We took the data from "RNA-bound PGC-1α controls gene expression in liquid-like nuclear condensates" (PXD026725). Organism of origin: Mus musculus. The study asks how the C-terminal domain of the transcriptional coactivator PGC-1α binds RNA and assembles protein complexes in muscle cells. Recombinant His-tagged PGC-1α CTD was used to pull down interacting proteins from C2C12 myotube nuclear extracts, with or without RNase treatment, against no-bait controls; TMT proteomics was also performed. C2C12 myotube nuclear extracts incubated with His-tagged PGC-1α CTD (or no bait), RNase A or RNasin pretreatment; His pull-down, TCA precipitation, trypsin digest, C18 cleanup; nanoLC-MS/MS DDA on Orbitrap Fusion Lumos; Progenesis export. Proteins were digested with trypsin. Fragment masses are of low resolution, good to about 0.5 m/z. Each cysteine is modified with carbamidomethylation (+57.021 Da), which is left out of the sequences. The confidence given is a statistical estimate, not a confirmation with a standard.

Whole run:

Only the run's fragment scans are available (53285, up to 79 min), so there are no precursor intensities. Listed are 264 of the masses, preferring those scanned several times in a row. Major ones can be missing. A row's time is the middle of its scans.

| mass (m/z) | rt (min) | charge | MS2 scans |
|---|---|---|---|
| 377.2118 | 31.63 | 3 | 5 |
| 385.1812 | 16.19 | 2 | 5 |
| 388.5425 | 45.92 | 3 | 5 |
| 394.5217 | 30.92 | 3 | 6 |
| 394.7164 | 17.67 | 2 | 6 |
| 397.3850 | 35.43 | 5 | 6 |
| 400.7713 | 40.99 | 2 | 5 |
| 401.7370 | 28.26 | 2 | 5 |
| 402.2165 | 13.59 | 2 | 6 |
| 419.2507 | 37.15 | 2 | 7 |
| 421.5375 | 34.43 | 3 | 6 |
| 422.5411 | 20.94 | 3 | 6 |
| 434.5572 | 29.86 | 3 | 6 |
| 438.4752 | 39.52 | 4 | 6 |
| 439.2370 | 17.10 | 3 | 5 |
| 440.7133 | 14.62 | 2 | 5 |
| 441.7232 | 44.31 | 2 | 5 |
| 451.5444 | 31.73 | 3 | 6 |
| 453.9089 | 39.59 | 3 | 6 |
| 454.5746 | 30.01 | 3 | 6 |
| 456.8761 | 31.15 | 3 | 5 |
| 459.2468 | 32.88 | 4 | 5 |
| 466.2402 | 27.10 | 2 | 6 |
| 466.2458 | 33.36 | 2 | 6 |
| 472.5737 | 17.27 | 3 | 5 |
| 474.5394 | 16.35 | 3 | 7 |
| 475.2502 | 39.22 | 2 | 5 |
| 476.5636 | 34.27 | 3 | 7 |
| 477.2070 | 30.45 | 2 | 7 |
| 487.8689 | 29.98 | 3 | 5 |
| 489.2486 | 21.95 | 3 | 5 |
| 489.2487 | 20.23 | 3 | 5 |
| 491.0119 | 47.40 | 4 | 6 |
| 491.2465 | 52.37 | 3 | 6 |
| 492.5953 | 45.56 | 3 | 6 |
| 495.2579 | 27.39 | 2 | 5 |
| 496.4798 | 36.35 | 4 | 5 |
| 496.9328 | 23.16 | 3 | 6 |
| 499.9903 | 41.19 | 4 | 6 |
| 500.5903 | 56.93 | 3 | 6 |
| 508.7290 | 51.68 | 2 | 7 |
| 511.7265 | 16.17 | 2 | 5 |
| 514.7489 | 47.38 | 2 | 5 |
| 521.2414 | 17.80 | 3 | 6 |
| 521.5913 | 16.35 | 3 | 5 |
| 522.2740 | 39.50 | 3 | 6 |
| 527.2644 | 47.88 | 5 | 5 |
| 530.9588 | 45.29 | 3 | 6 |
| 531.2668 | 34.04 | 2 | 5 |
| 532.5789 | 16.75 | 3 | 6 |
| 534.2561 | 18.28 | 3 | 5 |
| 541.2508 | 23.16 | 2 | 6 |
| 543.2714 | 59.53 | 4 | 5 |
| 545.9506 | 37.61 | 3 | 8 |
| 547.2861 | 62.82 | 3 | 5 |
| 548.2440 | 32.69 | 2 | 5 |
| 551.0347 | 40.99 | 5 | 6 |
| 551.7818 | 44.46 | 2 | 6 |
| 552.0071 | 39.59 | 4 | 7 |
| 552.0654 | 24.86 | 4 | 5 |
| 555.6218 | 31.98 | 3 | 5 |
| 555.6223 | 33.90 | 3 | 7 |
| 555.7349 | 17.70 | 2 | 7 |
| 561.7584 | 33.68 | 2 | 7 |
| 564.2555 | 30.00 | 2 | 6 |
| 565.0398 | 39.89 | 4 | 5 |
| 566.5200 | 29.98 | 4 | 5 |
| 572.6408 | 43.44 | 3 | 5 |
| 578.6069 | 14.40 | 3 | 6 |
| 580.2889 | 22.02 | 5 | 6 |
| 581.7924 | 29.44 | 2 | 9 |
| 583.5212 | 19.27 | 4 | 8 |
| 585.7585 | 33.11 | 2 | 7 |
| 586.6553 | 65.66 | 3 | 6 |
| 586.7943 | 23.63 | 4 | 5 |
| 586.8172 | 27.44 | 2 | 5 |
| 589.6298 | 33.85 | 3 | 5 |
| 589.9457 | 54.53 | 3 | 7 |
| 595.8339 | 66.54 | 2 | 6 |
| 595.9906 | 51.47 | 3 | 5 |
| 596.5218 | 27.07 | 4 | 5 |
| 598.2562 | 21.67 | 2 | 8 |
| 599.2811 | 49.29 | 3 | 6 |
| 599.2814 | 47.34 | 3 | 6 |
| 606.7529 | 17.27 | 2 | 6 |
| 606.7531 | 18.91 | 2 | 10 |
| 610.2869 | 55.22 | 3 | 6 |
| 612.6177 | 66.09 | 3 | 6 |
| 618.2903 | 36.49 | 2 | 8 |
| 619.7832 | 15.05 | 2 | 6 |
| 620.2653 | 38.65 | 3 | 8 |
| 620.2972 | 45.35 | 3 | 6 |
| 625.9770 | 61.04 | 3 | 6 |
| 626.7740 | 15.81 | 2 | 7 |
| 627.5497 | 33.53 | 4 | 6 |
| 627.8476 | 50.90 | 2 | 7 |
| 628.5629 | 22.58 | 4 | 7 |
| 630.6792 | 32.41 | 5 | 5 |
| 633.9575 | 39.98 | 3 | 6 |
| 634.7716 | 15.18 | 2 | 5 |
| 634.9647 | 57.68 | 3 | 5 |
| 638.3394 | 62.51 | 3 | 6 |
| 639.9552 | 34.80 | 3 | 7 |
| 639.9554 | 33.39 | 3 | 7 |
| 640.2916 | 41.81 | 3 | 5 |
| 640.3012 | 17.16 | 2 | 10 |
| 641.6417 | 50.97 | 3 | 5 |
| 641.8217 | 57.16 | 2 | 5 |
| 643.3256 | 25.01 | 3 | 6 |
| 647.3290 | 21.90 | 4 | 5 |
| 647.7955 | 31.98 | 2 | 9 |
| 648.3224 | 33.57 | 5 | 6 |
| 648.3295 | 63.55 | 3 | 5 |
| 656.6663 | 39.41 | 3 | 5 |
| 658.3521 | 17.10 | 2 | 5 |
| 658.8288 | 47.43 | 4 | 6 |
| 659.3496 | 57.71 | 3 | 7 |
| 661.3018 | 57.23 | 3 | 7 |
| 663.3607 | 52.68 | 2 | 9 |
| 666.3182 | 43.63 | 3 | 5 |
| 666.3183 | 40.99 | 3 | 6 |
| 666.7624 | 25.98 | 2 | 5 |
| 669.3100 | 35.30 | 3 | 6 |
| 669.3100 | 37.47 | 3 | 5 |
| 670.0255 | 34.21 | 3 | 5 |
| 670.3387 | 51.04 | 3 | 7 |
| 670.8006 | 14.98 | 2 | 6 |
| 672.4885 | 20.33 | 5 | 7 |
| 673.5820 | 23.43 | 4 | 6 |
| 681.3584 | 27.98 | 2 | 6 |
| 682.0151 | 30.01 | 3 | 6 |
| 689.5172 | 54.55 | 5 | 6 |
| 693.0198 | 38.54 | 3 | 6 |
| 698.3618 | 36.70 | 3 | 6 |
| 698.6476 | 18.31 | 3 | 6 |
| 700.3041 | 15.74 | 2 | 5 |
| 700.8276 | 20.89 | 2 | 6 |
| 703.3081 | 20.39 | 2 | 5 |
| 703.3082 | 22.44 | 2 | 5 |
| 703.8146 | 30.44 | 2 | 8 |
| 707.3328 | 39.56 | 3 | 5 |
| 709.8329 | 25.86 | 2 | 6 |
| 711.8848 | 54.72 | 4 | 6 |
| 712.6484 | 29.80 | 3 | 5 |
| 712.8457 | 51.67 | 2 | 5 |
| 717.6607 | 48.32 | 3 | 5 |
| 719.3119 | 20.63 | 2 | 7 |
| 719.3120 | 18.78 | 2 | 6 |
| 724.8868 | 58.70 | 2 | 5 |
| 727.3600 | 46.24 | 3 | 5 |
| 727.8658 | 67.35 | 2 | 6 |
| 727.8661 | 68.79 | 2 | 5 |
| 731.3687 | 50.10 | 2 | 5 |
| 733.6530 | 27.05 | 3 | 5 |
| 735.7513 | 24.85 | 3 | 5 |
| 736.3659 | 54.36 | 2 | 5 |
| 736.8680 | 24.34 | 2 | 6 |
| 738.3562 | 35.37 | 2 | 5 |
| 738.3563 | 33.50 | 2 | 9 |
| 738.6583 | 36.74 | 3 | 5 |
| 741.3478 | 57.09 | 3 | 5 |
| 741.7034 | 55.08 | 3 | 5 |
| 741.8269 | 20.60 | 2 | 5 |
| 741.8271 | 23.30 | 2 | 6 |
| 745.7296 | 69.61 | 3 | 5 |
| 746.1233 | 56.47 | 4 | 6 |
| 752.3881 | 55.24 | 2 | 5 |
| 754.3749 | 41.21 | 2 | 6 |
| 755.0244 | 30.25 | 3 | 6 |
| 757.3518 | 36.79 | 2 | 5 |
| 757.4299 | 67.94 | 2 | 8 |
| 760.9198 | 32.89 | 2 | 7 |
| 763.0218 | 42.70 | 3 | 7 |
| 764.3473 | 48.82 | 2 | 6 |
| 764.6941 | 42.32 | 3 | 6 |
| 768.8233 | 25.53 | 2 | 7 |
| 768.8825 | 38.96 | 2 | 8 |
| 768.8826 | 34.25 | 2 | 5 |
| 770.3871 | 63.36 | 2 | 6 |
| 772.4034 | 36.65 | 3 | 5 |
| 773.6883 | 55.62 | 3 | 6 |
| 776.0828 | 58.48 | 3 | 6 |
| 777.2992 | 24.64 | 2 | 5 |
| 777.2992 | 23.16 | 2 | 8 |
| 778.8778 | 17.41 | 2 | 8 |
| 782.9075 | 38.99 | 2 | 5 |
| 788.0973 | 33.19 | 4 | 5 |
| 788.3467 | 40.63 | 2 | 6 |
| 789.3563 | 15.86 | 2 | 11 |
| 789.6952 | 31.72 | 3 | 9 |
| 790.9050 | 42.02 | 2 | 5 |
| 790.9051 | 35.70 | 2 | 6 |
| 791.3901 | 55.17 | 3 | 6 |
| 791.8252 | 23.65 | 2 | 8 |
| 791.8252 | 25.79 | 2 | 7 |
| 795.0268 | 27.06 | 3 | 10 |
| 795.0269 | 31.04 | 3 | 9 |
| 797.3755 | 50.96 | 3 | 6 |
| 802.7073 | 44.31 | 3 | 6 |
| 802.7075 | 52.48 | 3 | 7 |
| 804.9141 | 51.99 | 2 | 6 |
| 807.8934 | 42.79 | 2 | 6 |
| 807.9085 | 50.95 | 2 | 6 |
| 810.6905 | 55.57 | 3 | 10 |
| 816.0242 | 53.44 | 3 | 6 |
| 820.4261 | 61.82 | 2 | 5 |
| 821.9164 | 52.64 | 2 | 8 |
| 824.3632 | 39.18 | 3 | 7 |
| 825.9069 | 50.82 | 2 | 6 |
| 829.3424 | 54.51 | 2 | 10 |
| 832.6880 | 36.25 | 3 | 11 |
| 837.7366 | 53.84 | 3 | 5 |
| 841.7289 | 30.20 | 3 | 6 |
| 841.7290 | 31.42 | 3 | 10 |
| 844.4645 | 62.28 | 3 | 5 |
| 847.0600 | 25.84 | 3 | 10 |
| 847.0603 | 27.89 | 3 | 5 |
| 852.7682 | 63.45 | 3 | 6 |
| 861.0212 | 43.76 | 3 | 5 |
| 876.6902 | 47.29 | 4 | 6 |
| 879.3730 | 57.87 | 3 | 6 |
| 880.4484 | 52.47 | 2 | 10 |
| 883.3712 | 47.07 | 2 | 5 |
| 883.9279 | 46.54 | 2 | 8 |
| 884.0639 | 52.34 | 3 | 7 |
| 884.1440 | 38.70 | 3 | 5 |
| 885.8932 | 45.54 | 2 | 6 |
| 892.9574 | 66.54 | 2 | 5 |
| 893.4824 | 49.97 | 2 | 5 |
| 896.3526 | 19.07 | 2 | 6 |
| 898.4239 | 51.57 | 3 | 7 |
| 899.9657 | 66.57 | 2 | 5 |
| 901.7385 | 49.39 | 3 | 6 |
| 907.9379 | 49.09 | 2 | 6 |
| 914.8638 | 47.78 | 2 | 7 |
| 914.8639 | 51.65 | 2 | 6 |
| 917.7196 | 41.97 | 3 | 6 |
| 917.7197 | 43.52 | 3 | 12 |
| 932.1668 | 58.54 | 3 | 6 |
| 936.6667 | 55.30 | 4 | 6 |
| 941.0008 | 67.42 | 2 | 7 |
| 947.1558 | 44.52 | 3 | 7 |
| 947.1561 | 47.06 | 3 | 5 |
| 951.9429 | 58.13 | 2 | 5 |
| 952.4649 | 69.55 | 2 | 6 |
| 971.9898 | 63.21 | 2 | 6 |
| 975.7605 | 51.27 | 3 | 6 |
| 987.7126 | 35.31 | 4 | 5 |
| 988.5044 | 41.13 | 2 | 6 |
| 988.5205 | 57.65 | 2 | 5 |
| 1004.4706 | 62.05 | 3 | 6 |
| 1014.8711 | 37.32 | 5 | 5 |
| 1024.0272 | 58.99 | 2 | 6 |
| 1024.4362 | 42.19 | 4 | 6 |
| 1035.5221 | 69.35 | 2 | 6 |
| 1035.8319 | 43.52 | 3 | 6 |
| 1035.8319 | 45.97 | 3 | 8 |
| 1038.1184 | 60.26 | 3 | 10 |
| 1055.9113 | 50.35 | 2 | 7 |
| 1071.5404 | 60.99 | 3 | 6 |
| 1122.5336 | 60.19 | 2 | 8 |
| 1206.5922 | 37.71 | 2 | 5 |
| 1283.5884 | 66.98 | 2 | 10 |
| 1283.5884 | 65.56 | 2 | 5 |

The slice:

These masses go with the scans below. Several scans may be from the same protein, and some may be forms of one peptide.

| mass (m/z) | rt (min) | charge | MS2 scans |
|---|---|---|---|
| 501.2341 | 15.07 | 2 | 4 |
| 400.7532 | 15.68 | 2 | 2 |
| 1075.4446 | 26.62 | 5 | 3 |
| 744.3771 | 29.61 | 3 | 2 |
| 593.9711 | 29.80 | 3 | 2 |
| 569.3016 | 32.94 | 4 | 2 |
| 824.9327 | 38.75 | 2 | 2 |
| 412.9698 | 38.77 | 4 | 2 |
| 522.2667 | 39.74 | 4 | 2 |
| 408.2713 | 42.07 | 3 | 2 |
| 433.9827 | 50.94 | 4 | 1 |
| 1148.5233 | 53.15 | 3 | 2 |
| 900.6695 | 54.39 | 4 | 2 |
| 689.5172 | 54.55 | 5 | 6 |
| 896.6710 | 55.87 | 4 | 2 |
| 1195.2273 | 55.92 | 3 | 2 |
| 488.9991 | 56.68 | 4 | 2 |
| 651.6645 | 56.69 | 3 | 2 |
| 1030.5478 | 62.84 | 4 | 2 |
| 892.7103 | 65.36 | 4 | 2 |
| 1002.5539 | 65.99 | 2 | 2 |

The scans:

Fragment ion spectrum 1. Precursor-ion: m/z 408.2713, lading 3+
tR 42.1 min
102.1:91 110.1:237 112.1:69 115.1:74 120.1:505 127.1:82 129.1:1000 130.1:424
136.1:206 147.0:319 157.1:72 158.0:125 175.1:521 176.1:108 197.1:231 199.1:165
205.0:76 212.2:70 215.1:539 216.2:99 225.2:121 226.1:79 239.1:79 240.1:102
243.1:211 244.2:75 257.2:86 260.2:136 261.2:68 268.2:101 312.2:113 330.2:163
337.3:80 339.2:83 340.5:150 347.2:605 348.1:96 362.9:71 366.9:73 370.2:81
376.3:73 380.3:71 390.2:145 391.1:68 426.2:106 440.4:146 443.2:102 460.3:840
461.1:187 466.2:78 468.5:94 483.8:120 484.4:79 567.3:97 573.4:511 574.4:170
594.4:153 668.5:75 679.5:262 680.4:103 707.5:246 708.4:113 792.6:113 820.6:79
Assigned peaks: 147.0 y_1 +K, 260.2 y_2 +L, 483.8 y_9^2, 257.2 b_2 +KQ, 312.2 b_5^2 +PLR, 243.1 y_2-NH3, 239.1 b_2-H2O, 240.1 b_2-NH3, 337.3 b_3-NH3, 129.1 y_1-H2O or b_2^2
Sequence: KQPLRGIGILK
Conf.: firm

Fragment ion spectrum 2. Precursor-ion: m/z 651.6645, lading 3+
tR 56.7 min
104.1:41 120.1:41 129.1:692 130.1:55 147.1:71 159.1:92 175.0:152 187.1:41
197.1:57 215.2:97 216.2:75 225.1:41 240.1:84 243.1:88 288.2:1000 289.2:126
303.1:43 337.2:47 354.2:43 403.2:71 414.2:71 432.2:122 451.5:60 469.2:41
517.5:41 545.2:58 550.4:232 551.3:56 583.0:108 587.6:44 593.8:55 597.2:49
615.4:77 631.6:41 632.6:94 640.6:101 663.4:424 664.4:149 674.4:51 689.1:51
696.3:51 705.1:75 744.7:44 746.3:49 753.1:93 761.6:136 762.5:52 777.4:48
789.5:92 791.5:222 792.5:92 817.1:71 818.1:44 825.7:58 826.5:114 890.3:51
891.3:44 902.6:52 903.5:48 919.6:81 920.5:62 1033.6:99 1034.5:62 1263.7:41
Assigned peaks: 288.2 y_2 +LR, 403.2 y_3 +D, 550.4 y_4 +F, 663.4 y_5 +L, 791.5 y_6 +K, 919.6 y_7 +Q, 1033.6 y_8 +N, 583.0 y_9^2 +M, 640.6 y_10^2 +D, 705.1 y_11^2 +E, 761.6 y_12^2 +L, 303.1 b_3 +SSK, 432.2 b_4 +E, 545.2 b_5 +L, 674.4 b_6 +E, 789.5 b_7 +D, 414.2 b_4-H2O, 147.1 a_2, 175.0 b_2 or y_1, 104.1 immonium M, 120.1 immonium F, 551.3 y_4 isotope, 664.4 y_5 isotope, 792.5 y_6 isotope
Sequence: SSKELEDMNQKLFDLR
Conf.: firm

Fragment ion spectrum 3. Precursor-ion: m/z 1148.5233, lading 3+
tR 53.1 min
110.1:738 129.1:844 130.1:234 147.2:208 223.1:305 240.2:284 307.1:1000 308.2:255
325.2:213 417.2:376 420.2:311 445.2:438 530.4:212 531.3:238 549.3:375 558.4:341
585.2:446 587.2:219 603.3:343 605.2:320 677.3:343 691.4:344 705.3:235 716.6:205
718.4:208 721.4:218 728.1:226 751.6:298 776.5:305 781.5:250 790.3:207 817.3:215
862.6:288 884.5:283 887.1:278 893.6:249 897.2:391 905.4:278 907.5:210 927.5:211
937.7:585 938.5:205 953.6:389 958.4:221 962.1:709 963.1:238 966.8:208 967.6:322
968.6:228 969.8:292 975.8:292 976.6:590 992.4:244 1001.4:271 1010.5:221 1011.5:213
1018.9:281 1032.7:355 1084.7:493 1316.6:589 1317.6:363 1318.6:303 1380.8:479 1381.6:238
Assigned peaks: 147.2 y_1 +K, 307.1 y_2 +C, 420.2 y_3 +L, 549.3 y_4 +E, 677.3 y_5 +Q, 776.5 y_6 +V, 905.4 y_7 +E, 992.4 y_8 +S, 1380.8 y_12, 969.8 y_17^2, 603.3 b_5, 907.5 b_15^2, 975.8 b_16^2 +H, 1032.7 b_17^2 +I, 129.1 y_1-H2O, 531.3 y_4-H2O, 585.2 b_5-H2O, 605.2 b_10^2 or b_15^3, 110.1 immonium H, 1381.6 y_12 isotope
Sequence: ESEKENYLSEHCPPLHIPGSM[Oxidation]SEVQELCK
Conf.: firm

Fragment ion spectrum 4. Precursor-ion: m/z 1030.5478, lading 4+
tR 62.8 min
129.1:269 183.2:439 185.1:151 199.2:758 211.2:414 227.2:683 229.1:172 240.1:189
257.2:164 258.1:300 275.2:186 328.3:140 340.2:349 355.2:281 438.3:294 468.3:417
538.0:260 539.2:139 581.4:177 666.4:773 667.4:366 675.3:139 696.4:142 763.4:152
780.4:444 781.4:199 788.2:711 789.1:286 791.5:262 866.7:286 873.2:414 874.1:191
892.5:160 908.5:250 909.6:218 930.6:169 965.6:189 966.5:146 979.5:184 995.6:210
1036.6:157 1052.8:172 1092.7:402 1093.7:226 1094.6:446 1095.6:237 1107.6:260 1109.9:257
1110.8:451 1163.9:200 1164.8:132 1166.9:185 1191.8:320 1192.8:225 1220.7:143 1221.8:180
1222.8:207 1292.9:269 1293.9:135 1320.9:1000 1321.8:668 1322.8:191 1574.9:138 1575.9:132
Assigned peaks: 696.4 y_6, 258.1 b_2 +KE, 1292.9 b_37^3, 129.1 y_1-H2O, 355.2 y_3-H2O, 240.1 b_2-H2O, 328.3 b_3-NH3
Sequence: KESSYSSLSPPTLTPVMPVNAGGKVQESQKPPTLIPEPK
Conf.: tentative

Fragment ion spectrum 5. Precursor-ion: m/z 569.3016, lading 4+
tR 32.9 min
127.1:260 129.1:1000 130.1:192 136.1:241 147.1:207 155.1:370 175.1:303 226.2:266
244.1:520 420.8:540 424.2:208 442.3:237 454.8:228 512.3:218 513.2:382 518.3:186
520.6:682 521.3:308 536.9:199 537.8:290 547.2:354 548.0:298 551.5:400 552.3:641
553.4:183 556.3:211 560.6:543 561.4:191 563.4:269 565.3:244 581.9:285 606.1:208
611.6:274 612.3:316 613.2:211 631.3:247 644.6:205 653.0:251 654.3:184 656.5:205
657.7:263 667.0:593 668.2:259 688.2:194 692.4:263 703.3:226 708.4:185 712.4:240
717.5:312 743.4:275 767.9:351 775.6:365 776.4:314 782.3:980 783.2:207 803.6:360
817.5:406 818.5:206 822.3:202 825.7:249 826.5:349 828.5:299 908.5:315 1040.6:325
Assigned peaks: 147.1 y_1 +K, 244.1 y_2 +P, 442.3 y_4 +PT, 513.2 y_5 +A, 547.2 b_9^2, 631.3 b_11^2 +PA, 667.0 b_12^2 +A, 717.5 b_13^2 +T, 817.5 b_15^2 +EA, 129.1 y_1-H2O, 226.2 y_2-H2O, 424.2 y_4-H2O, 708.4 b_13-H2O^2, 712.4 y_7 or b_6, 782.3 y_15^2 or b_14^2
Sequence: DDDRIPRPQPAATEAKAPTPK
Conf.: firm

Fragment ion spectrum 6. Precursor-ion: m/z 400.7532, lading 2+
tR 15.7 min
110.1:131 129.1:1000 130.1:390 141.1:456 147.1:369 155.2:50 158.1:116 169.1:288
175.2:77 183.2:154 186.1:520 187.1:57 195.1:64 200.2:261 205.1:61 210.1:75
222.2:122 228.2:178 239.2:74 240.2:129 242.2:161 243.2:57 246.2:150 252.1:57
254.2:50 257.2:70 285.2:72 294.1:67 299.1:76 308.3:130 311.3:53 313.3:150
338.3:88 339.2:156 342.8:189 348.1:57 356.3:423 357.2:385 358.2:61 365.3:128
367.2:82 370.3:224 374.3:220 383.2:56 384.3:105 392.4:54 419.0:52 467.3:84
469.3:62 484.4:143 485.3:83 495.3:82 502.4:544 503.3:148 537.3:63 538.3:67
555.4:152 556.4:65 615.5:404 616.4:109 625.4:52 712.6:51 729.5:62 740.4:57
Assigned peaks: 147.1 y_1 +K, 246.2 y_2 +V, 374.3 y_3 +Q, 502.4 y_4 +K, 615.5 y_5 +L, 308.3 y_5^2, 729.5 y_6 +N, 365.3 y_6^2, 186.1 b_2 +AN, 299.1 b_3 +L, 555.4 b_5 +KQ, 129.1 y_1-H2O, 228.2 y_2-H2O, 356.3 y_3-H2O, 484.4 y_4-H2O, 712.6 y_6-NH3, 169.1 b_2-NH3, 537.3 b_5-H2O, 538.3 b_5-NH3, 158.1 a_2, 503.3 y_4 isotope, 556.4 b_5 isotope, 616.4 y_5 isotope
Sequence: ANLKQVK
Conf.: firm

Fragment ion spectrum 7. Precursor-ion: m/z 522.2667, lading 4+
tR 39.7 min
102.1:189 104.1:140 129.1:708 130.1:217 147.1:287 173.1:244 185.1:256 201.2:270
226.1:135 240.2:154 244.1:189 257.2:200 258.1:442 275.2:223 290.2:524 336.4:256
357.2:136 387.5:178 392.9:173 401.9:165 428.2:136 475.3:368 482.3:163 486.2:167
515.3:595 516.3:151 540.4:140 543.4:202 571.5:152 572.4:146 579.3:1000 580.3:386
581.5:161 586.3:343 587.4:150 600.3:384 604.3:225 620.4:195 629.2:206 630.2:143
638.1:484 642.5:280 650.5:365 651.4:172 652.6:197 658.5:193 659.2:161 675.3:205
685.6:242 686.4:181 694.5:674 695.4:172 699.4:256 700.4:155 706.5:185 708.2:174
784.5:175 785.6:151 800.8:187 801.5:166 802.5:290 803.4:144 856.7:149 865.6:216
Assigned peaks: 147.1 y_1 +K, 275.2 y_2 +Q, 475.3 y_4 +AE, 604.3 y_5 +E, 675.3 y_6 +A, 803.4 y_7 +Q, 638.1 y_11^2, 694.5 y_12^2 +L, 865.6 y_15^2 +ENV, 357.2 b_3 +LDK, 486.2 b_4 +E, 600.3 b_5 +N, 699.4 b_6 +V, 642.5 b_11^2, 706.5 b_12^2 +Q, 129.1 y_1-H2O, 257.2 y_2-H2O, 258.1 y_2-NH3, 586.3 y_5-H2O, 201.2 a_2, 784.5 a_7, 587.4 y_5-H2O isotope
Sequence: LDKENVLDRAEQAEAEQK
Conf.: firm

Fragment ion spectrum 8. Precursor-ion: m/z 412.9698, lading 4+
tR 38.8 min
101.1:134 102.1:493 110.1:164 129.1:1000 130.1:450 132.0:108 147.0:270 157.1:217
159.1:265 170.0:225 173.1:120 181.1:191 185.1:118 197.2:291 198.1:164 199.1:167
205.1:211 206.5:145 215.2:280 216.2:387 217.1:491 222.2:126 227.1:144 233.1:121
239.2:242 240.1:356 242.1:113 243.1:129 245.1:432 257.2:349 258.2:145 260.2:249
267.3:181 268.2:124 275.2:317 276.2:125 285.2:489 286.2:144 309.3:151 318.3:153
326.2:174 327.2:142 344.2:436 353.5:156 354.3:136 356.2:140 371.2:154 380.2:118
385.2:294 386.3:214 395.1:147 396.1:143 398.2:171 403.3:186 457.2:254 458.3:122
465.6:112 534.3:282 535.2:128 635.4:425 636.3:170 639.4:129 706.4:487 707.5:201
Assigned peaks: 147.0 y_1 +K, 275.2 y_2 +K, 403.3 y_3 +Q, 534.3 y_4 +M, 635.4 y_5 +T, 706.4 y_6 +A, 216.2 b_2 +SK, 344.2 b_3 +Q, 457.2 b_4 +L, 129.1 y_1-H2O, 257.2 y_2-H2O, 199.1 b_2-NH3, 326.2 b_3-H2O, 535.2 y_4 isotope, 636.3 y_5 isotope, 707.5 y_6 isotope
Sequence: SKQLEDELATMQKK
Conf.: firm

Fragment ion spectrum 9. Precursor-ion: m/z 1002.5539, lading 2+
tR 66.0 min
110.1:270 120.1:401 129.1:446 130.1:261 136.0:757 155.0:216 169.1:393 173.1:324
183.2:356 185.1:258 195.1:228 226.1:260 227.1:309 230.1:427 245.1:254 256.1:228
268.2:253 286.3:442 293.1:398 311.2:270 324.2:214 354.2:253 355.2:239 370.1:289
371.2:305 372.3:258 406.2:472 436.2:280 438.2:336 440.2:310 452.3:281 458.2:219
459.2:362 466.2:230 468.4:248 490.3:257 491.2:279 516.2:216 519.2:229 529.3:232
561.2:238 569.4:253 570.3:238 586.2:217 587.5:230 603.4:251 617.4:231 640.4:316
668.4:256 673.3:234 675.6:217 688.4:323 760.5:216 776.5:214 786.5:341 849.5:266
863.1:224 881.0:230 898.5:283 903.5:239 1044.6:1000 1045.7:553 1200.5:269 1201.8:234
Assigned peaks: 459.2 y_4, 587.5 y_5 +Q, 688.4 y_6 +T, 1044.6 y_10, 1200.5 y_12 +GV, 173.1 b_2 +TA, 286.3 b_3 +L, 129.1 y_1-H2O, 569.4 y_5-H2O, 155.0 b_2-H2O, 268.2 b_3-H2O, 673.3 b_6-H2O, 786.5 b_7-H2O, 776.5 a_7, 136.0 immonium Y, 1045.7 y_10 isotope
Sequence: TALYELLGVPSTATQAQIK
Conf.: good

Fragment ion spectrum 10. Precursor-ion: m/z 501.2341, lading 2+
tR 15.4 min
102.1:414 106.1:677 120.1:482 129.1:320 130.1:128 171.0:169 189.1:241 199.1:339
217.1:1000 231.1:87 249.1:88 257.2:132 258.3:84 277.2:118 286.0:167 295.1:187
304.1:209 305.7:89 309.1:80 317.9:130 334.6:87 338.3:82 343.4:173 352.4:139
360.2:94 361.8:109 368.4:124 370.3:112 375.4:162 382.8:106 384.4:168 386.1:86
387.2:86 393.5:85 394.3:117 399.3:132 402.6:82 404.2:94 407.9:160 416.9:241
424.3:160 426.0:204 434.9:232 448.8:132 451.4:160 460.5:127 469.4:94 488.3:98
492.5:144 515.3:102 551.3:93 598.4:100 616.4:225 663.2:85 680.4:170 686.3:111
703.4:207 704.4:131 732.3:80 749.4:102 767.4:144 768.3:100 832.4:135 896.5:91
Assigned peaks: 106.1 y_1 +S, 598.4 y_5, 257.2 b_2 +KK, 404.2 b_3 +M[Oxidation], 551.3 b_4 +F, 680.4 b_5 +E, 767.4 b_6 +S, 896.5 b_7 +E, 304.1 y_3-H2O, 386.1 b_3-H2O, 387.2 b_3-NH3, 749.4 b_6-H2O, 492.5 precursor-H2O^2, 120.1 immonium F
Sequence: KKM[Oxidation]FESES
Conf.: firm

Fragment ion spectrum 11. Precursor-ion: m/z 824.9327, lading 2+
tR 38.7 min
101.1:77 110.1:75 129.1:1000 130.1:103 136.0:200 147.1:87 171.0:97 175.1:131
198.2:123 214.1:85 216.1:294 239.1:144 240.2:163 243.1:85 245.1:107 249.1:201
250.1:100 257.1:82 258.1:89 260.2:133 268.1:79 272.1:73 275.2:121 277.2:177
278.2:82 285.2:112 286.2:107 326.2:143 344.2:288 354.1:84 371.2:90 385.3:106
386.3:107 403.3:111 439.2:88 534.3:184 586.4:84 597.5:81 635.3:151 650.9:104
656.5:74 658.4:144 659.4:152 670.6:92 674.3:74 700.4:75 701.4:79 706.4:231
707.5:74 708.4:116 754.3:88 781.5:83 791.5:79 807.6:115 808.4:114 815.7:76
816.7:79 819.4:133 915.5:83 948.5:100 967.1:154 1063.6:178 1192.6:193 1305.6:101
Same neutral mass as scan 8, in a different charge state and at about the same time. Recurring here: scan 8's b_2, b_3, y_1, y_2, y_3, y_4, y_5 and y_6.
Assigned peaks: 147.1 y_1 +K, 275.2 y_2 +K, 403.3 y_3 +Q, 534.3 y_4 +M, 635.3 y_5 +T, 706.4 y_6 +A, 819.4 y_7 +L, 948.5 y_8 +E, 1063.6 y_9 +D, 1192.6 y_10 +E, 1305.6 y_11 +L, 781.5 y_13^2 +KQ, 216.1 b_2 +SK, 344.2 b_3 +Q, 586.4 b_5 +LE, 701.4 b_6 +D, 129.1 y_1-H2O, 257.1 y_2-H2O, 385.3 y_3-H2O, 386.3 y_3-NH3, 198.2 b_2-H2O, 326.2 b_3-H2O, 439.2 b_4-H2O, 915.5 a_8, 816.7 precursor-NH3^2, 707.5 y_6 isotope
Sequence: SKQLEDELATMQKK
Conf.: firm

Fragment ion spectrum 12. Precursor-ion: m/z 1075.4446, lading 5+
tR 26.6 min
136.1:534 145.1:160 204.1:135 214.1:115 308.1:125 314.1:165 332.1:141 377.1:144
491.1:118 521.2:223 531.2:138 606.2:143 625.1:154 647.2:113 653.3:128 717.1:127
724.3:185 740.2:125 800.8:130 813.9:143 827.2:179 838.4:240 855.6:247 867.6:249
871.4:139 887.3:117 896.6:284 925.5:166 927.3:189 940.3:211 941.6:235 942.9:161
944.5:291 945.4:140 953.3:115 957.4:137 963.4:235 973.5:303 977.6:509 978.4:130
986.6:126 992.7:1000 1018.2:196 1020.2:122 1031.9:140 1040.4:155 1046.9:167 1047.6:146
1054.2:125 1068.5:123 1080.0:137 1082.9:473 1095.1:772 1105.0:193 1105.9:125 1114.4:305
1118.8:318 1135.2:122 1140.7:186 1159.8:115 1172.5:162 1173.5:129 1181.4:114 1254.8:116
Assigned peaks: none
Sequence: unidentified

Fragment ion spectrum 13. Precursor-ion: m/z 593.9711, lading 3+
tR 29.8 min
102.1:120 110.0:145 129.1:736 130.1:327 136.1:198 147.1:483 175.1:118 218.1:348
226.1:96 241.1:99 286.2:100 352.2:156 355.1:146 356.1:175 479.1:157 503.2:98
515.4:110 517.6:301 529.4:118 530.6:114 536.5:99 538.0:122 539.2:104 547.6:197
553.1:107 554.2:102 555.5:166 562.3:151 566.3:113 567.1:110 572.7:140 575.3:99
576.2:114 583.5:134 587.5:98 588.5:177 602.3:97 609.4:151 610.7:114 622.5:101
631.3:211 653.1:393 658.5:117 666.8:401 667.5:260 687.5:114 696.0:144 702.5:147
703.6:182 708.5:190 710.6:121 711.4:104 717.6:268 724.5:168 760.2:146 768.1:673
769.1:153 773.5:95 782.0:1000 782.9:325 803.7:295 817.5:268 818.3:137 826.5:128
Compared with scan 5, the neutral mass is about 494.29 Da lighter. The peaks in common include that scan's b_9^2, b_12^2, b_13^2, b_15^2 and y_1.
Assigned peaks: 147.1 y_1 +K, 218.1 y_2 +A, 687.5 y_7, 583.5 y_11^2, 517.6 y_14^3 +DRI, 547.6 b_9^2, 666.8 b_12^2 +PAA, 717.6 b_13^2 +T, 782.0 b_14^2 +E, 817.5 b_15^2 +A, 129.1 y_1-H2O
Sequence: DDDRIPRPQPAATEAK
Conf.: good

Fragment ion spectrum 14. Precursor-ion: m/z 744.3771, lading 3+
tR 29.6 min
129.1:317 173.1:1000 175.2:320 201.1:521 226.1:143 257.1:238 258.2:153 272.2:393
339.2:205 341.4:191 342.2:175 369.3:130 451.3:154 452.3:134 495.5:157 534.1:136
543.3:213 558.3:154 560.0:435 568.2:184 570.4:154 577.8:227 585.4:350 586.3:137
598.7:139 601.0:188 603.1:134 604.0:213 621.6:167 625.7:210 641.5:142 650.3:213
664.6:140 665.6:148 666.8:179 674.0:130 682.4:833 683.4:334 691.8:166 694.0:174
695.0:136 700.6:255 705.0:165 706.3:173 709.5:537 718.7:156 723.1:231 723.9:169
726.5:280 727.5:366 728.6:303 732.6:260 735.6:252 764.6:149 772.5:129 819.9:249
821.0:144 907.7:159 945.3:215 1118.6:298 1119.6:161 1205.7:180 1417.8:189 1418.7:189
Assigned peaks: 175.2 y_1 +R, 585.4 y_5, 682.4 y_6 +P, 1118.6 y_11, 560.0 y_11^2, 1205.7 y_12 +S, 1417.8 y_14 +PD, 709.5 y_14^2, 945.3 y_19^2, 201.1 b_2 +SL, 272.2 b_3 +A, 558.3 b_7, 173.1 a_2, 586.3 y_5 isotope, 683.4 y_6 isotope, 1119.6 y_11 isotope, 1418.7 y_14 isotope
Sequence: SLAASGAQQPDSPGGPQPPGQKR
Conf.: firm

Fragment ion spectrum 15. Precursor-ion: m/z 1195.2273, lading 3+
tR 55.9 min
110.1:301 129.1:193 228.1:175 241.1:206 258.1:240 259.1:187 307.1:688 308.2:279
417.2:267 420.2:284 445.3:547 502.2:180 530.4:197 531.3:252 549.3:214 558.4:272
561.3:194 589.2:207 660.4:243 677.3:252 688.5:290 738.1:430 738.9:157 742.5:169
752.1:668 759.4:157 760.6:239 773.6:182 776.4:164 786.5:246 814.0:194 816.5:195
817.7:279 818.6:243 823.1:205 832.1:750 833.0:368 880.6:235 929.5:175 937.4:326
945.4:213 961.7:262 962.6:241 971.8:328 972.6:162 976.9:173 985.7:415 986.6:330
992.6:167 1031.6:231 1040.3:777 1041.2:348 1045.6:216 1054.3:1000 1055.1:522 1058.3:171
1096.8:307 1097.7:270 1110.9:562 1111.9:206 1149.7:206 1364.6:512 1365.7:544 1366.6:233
Against scan 3, the neutral mass is about 140.11 Da heavier. Shared peaks include scan 3's y_2, y_3, y_4, y_5, y_6 and y_8.
Assigned peaks: 307.1 y_2 +CK, 420.2 y_3 +L, 549.3 y_4 +E, 677.3 y_5 +Q, 776.4 y_6 +V, 992.6 y_8 +SE, 1364.6 y_12, 961.7 y_17^2, 502.2 b_4, 759.4 b_6 +KE, 1149.7 b_9 +NYL, 1365.7 b_11 +SE, 752.1 b_12^2 +H, 832.1 b_13^2 +C, 880.6 b_14^2 +P, 1054.3 b_17^2 +PLH, 1110.9 b_18^2 +I, 531.3 y_4-H2O, 258.1 a_2, 129.1 a_1 or y_1-H2O, 985.7 b_16^2 or y_25^3, 110.1 immonium H, 1366.6 b_11 isotope
Sequence: RESEKENYLSEHCPPLHIPGSMSEVQELCK
Conf.: firm

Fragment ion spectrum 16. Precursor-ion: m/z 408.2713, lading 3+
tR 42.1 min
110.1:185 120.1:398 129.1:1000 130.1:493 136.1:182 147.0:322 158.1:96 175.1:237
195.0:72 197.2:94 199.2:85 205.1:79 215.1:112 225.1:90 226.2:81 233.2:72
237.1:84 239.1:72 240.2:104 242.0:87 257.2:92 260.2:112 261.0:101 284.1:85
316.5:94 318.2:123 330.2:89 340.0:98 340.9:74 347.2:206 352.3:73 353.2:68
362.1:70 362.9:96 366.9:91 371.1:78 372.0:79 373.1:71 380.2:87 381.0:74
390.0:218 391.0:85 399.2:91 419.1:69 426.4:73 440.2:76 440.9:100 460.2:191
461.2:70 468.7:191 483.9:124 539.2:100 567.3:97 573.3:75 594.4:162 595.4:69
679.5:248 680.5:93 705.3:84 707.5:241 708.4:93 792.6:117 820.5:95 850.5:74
Same precursor as scan 1 and at about the same time. Recurring here: scan 1's b_2, y_1, y_2 and y_9^2.
Assigned peaks: 147.0 y_1 +K, 260.2 y_2 +L, 483.9 y_9^2, 257.2 b_2 +KQ, 850.5 b_8, 239.1 b_2-H2O, 240.2 b_2-NH3, 129.1 y_1-H2O or b_2^2
Sequence: KQPLRGIGILK
Conf.: firm

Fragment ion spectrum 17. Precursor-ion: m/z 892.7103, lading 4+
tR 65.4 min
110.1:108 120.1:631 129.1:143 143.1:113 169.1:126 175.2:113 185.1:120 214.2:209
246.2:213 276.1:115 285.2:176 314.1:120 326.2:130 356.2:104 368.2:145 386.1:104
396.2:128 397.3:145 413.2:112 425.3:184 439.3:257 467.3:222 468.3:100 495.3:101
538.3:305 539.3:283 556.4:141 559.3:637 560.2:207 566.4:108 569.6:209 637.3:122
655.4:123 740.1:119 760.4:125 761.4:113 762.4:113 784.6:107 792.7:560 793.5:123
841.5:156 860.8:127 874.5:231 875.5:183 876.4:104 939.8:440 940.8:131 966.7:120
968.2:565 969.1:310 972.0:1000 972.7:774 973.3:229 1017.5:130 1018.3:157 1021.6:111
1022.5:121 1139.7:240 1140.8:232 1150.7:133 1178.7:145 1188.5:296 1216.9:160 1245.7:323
Assigned peaks: 175.2 y_1 +R, 246.2 y_2 +A, 559.3 y_5 +SPE, 841.5 y_16^2, 968.2 y_19^2 +GPV, 1017.5 y_20^2 +V, 1139.7 y_22^2 +PF, 760.4 y_22^3, 1188.5 y_23^2 +P, 792.7 y_23^3, 1216.9 y_24^2 +G, 972.0 y_29^3, 143.1 b_2 +AA, 214.2 b_3 +A, 285.2 b_4 +A, 356.2 b_5 +A, 556.4 b_7 +TV, 655.4 b_8 +V, 972.7 b_22^2, 439.3 b_6-H2O, 538.3 b_7-H2O, 637.3 b_8-H2O, 939.8 y_18^2 or y_28^3, 110.1 immonium H, 120.1 immonium F, 560.2 y_5 isotope
Sequence: AAAAATVVPPMVGGPPFVGPVGFGPADRGHLDSPEAR
Conf.: good

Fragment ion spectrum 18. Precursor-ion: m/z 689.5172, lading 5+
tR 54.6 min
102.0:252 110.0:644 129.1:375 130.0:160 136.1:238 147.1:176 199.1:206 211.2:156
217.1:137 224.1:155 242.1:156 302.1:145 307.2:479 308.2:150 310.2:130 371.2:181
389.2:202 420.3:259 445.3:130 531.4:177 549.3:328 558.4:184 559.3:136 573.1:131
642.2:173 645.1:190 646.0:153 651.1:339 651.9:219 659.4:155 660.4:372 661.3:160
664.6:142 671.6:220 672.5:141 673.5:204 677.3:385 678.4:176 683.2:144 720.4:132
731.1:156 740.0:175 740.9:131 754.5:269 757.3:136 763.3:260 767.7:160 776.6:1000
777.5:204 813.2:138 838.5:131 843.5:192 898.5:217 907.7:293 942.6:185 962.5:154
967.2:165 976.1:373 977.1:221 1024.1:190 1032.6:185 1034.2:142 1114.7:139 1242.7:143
Same neutral mass as scan 3, in a different charge state. Shared peaks include that scan's b_16^2, b_17^2, y_1, y_2, y_3, y_4, y_5 and y_6.
Assigned peaks: 147.1 y_1 +K, 307.2 y_2 +C, 420.3 y_3 +L, 549.3 y_4 +E, 677.3 y_5 +Q, 776.6 y_6 +V, 217.1 b_2 +ES, 907.7 b_15^2, 976.1 b_16^2 +H, 651.1 b_16^3, 1032.6 b_17^2 +I, 129.1 y_1-H2O, 531.4 y_4-H2O, 660.4 y_5-NH3, 199.1 b_2-H2O, 898.5 b_15-H2O^2, 967.2 b_16-H2O^2, 102.0 a_1, 110.0 immonium H, 136.1 immonium Y, 661.3 y_5-NH3 isotope, 678.4 y_5 isotope, 777.5 y_6 isotope
Sequence: ESEKENYLSEHCPPLHIPGSM[Oxidation]SEVQELCK
Conf.: firm

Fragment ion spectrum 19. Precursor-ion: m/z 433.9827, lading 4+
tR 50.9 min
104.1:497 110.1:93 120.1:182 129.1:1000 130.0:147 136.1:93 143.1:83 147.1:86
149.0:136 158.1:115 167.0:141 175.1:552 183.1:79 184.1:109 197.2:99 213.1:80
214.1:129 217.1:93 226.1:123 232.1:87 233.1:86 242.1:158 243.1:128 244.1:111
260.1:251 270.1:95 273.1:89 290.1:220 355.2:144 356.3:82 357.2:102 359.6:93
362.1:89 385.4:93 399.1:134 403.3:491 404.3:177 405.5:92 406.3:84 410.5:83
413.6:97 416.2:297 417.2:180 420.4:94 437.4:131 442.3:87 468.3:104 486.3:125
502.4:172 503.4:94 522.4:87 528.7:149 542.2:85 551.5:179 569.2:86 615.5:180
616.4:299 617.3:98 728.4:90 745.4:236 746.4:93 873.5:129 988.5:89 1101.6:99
Assigned peaks: 175.1 y_1 +R, 290.1 y_2 +D, 403.3 y_3 +L, 502.4 y_4 +V, 616.4 y_5 +N, 873.5 y_7 +KE, 437.4 y_7^2, 1101.6 y_9 +LD, 551.5 y_9^2, 615.5 y_10^2 +K, 260.1 b_2 +MQ, 242.1 b_2-H2O, 232.1 a_2, 745.4 y_6 or b_6, 988.5 y_8 or b_8, 104.1 immonium M, 404.3 y_3 isotope, 617.3 y_5 isotope
Sequence: MQMLKLDKENVLDR
Conf.: firm

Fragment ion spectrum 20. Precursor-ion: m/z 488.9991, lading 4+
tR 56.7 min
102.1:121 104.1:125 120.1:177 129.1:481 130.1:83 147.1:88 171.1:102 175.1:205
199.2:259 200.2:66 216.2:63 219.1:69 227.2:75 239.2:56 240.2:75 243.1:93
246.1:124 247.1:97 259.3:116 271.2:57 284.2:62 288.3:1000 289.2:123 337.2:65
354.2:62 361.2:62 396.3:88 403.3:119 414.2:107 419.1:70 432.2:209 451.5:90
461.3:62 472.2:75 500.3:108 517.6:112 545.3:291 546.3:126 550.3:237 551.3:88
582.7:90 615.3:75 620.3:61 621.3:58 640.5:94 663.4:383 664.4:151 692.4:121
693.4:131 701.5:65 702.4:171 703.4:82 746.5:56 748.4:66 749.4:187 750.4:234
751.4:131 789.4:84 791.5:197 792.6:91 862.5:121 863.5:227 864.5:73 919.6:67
The same neutral mass as scan 2, at another charge and at about the same time. The peaks in common include that scan's y_2, y_3, y_4, y_5, y_6, y_7, y_9^2 and y_10^2.
Assigned peaks: 288.3 y_2 +LR, 403.3 y_3 +D, 550.3 y_4 +F, 663.4 y_5 +L, 791.5 y_6 +K, 396.3 y_6^2, 919.6 y_7 +Q, 582.7 y_9^2 +MN, 640.5 y_10^2 +D, 432.2 b_4, 545.3 b_5 +L, 789.4 b_7 +ED, 702.4 b_12^2, 271.2 y_2-NH3, 414.2 b_4-H2O, 693.4 b_12-H2O^2, 147.1 a_2, 175.1 y_1 or b_2, 104.1 immonium M, 120.1 immonium F, 546.3 b_5 isotope, 551.3 y_4 isotope, 664.4 y_5 isotope, 792.6 y_6 isotope
Sequence: SSKELEDMNQKLFDLR
Conf.: firm

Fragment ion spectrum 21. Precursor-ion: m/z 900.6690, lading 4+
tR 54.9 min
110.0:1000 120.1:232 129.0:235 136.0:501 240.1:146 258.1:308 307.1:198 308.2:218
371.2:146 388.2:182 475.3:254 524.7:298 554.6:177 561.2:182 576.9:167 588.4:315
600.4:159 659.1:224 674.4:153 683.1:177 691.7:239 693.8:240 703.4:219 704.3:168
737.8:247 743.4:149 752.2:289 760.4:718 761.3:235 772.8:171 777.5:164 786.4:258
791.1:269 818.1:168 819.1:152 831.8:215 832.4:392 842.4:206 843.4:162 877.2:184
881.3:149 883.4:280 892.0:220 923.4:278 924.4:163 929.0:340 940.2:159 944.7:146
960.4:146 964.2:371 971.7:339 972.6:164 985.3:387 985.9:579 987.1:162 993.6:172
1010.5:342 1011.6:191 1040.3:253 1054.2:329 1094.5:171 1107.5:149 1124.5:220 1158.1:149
Compared with scan 15, this peptide measures about 15.99 Da heavier. Recurring here: that scan's b_12^2, b_13^2, b_17^2 and y_2.
Assigned peaks: 307.1 y_2 +CK, 752.2 b_12^2, 831.8 b_13^2 +C, 929.0 b_15^2 +PP, 985.9 b_16^2 +L, 1054.2 b_17^2 +H, 258.1 a_2, 129.0 a_1 or y_1-H2O, 110.0 immonium H, 136.0 immonium Y
Sequence: RESEKENYLSEHCPPLHIPGSM[Oxidation]SEVQELCK
Conf.: good

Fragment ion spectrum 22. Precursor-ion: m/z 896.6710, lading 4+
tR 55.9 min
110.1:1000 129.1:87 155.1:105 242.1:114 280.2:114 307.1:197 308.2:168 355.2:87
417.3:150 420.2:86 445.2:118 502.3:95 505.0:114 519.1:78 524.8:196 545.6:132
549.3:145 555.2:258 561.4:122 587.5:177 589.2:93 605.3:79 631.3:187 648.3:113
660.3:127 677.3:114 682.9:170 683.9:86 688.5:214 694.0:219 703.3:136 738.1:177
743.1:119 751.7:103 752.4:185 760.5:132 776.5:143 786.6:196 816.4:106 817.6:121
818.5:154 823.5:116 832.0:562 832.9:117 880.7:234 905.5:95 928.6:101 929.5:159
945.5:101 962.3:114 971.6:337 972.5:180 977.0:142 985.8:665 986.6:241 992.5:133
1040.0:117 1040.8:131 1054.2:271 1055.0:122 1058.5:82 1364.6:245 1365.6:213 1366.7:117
The same neutral mass as scan 15, at another charge and at about the same time. Recurring here: scan 15's b_17^2, y_2, y_3, y_4, y_5, y_6, y_8 and y_12.
Assigned peaks: 307.1 y_2 +CK, 420.2 y_3 +L, 549.3 y_4 +E, 677.3 y_5 +Q, 776.5 y_6 +V, 905.5 y_7 +E, 992.5 y_8 +S, 1364.6 y_12, 682.9 y_12^2, 502.3 b_4, 519.1 b_8^2, 832.0 b_13^2, 880.7 b_14^2 +P, 1054.2 b_17^2 +PLH, 703.3 b_17^3, 660.3 y_5-NH3, 355.2 b_3-H2O, 129.1 a_1 or y_1-H2O, 985.8 b_16^2 or y_25^3, 110.1 immonium H
Sequence: RESEKENYLSEHCPPLHIPGSMSEVQELCK
Conf.: firm

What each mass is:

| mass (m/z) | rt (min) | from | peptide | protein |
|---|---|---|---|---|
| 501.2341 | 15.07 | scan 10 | KKM[Oxidation]FESES | Tnni2 |
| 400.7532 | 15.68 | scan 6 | ANLKQVK | Tnni2 |
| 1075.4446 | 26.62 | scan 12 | not assigned | - |
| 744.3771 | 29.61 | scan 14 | SLAASGAQQPDSPGGPQPPGQKR | Habp4 |
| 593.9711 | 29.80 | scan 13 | DDDRIPRPQPAATEAK | Larp4 |
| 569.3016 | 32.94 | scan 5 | DDDRIPRPQPAATEAKAPTPK | Larp4 |
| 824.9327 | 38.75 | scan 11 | SKQLEDELATMQKK | Tpm3 |
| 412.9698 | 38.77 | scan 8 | SKQLEDELATMQKK | Tpm3 |
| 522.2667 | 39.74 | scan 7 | LDKENVLDRAEQAEAEQK | Tpm3 |
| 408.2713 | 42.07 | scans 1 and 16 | KQPLRGIGILK | Cops3 |
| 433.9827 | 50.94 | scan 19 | MQMLKLDKENVLDR | Tpm3 |
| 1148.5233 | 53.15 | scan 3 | ESEKENYLSEHCPPLHIPGSM[Oxidation]SEVQELCK | Tnni2 |
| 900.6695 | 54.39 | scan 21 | RESEKENYLSEHCPPLHIPGSM[Oxidation]SEVQELCK | Tnni2 |
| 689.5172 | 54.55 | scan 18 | ESEKENYLSEHCPPLHIPGSM[Oxidation]SEVQELCK | Tnni2 |
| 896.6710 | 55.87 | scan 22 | RESEKENYLSEHCPPLHIPGSMSEVQELCK | Tnni2 |
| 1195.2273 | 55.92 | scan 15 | RESEKENYLSEHCPPLHIPGSMSEVQELCK | Tnni2 |
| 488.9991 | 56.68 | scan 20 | SSKELEDMNQKLFDLR | Tnni2 |
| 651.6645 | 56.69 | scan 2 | SSKELEDMNQKLFDLR | Tnni2 |
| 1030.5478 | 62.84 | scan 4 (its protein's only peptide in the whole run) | KESSYSSLSPPTLTPVMPVNAGGKVQESQKPPTLIPEPK (uncertain) | Jmjd1c, if the peptide is right (rests on one peptide) |
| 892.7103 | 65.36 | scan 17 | AAAAATVVPPMVGGPPFVGPVGFGPADRGHLDSPEAR | Rbm42 |
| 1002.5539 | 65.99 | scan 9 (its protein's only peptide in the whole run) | TALYELLGVPSTATQAQIK | Dnajc30 (rests on one peptide) |

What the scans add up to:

- Scans 2, 3, 6, 10, 15, 18, 20, 21 and 22: 5 peptides of Troponin I, fast skeletal muscle (Tnni2, P13412). These scans cover residues 37-66, 89-104, 139-145 and 175-182 of its 182 residues.
- Scans 5 and 13: 2 peptides of La-related protein 4 (Larp4, Q8BWW4). These scans cover residues 451-471 of its 719 residues.
- Scans 7, 8, 11 and 19: 3 peptides of Tropomyosin alpha-3 chain (Tpm3, P21107). These scans cover residues 9-31 and 37-50 of its 285 residues.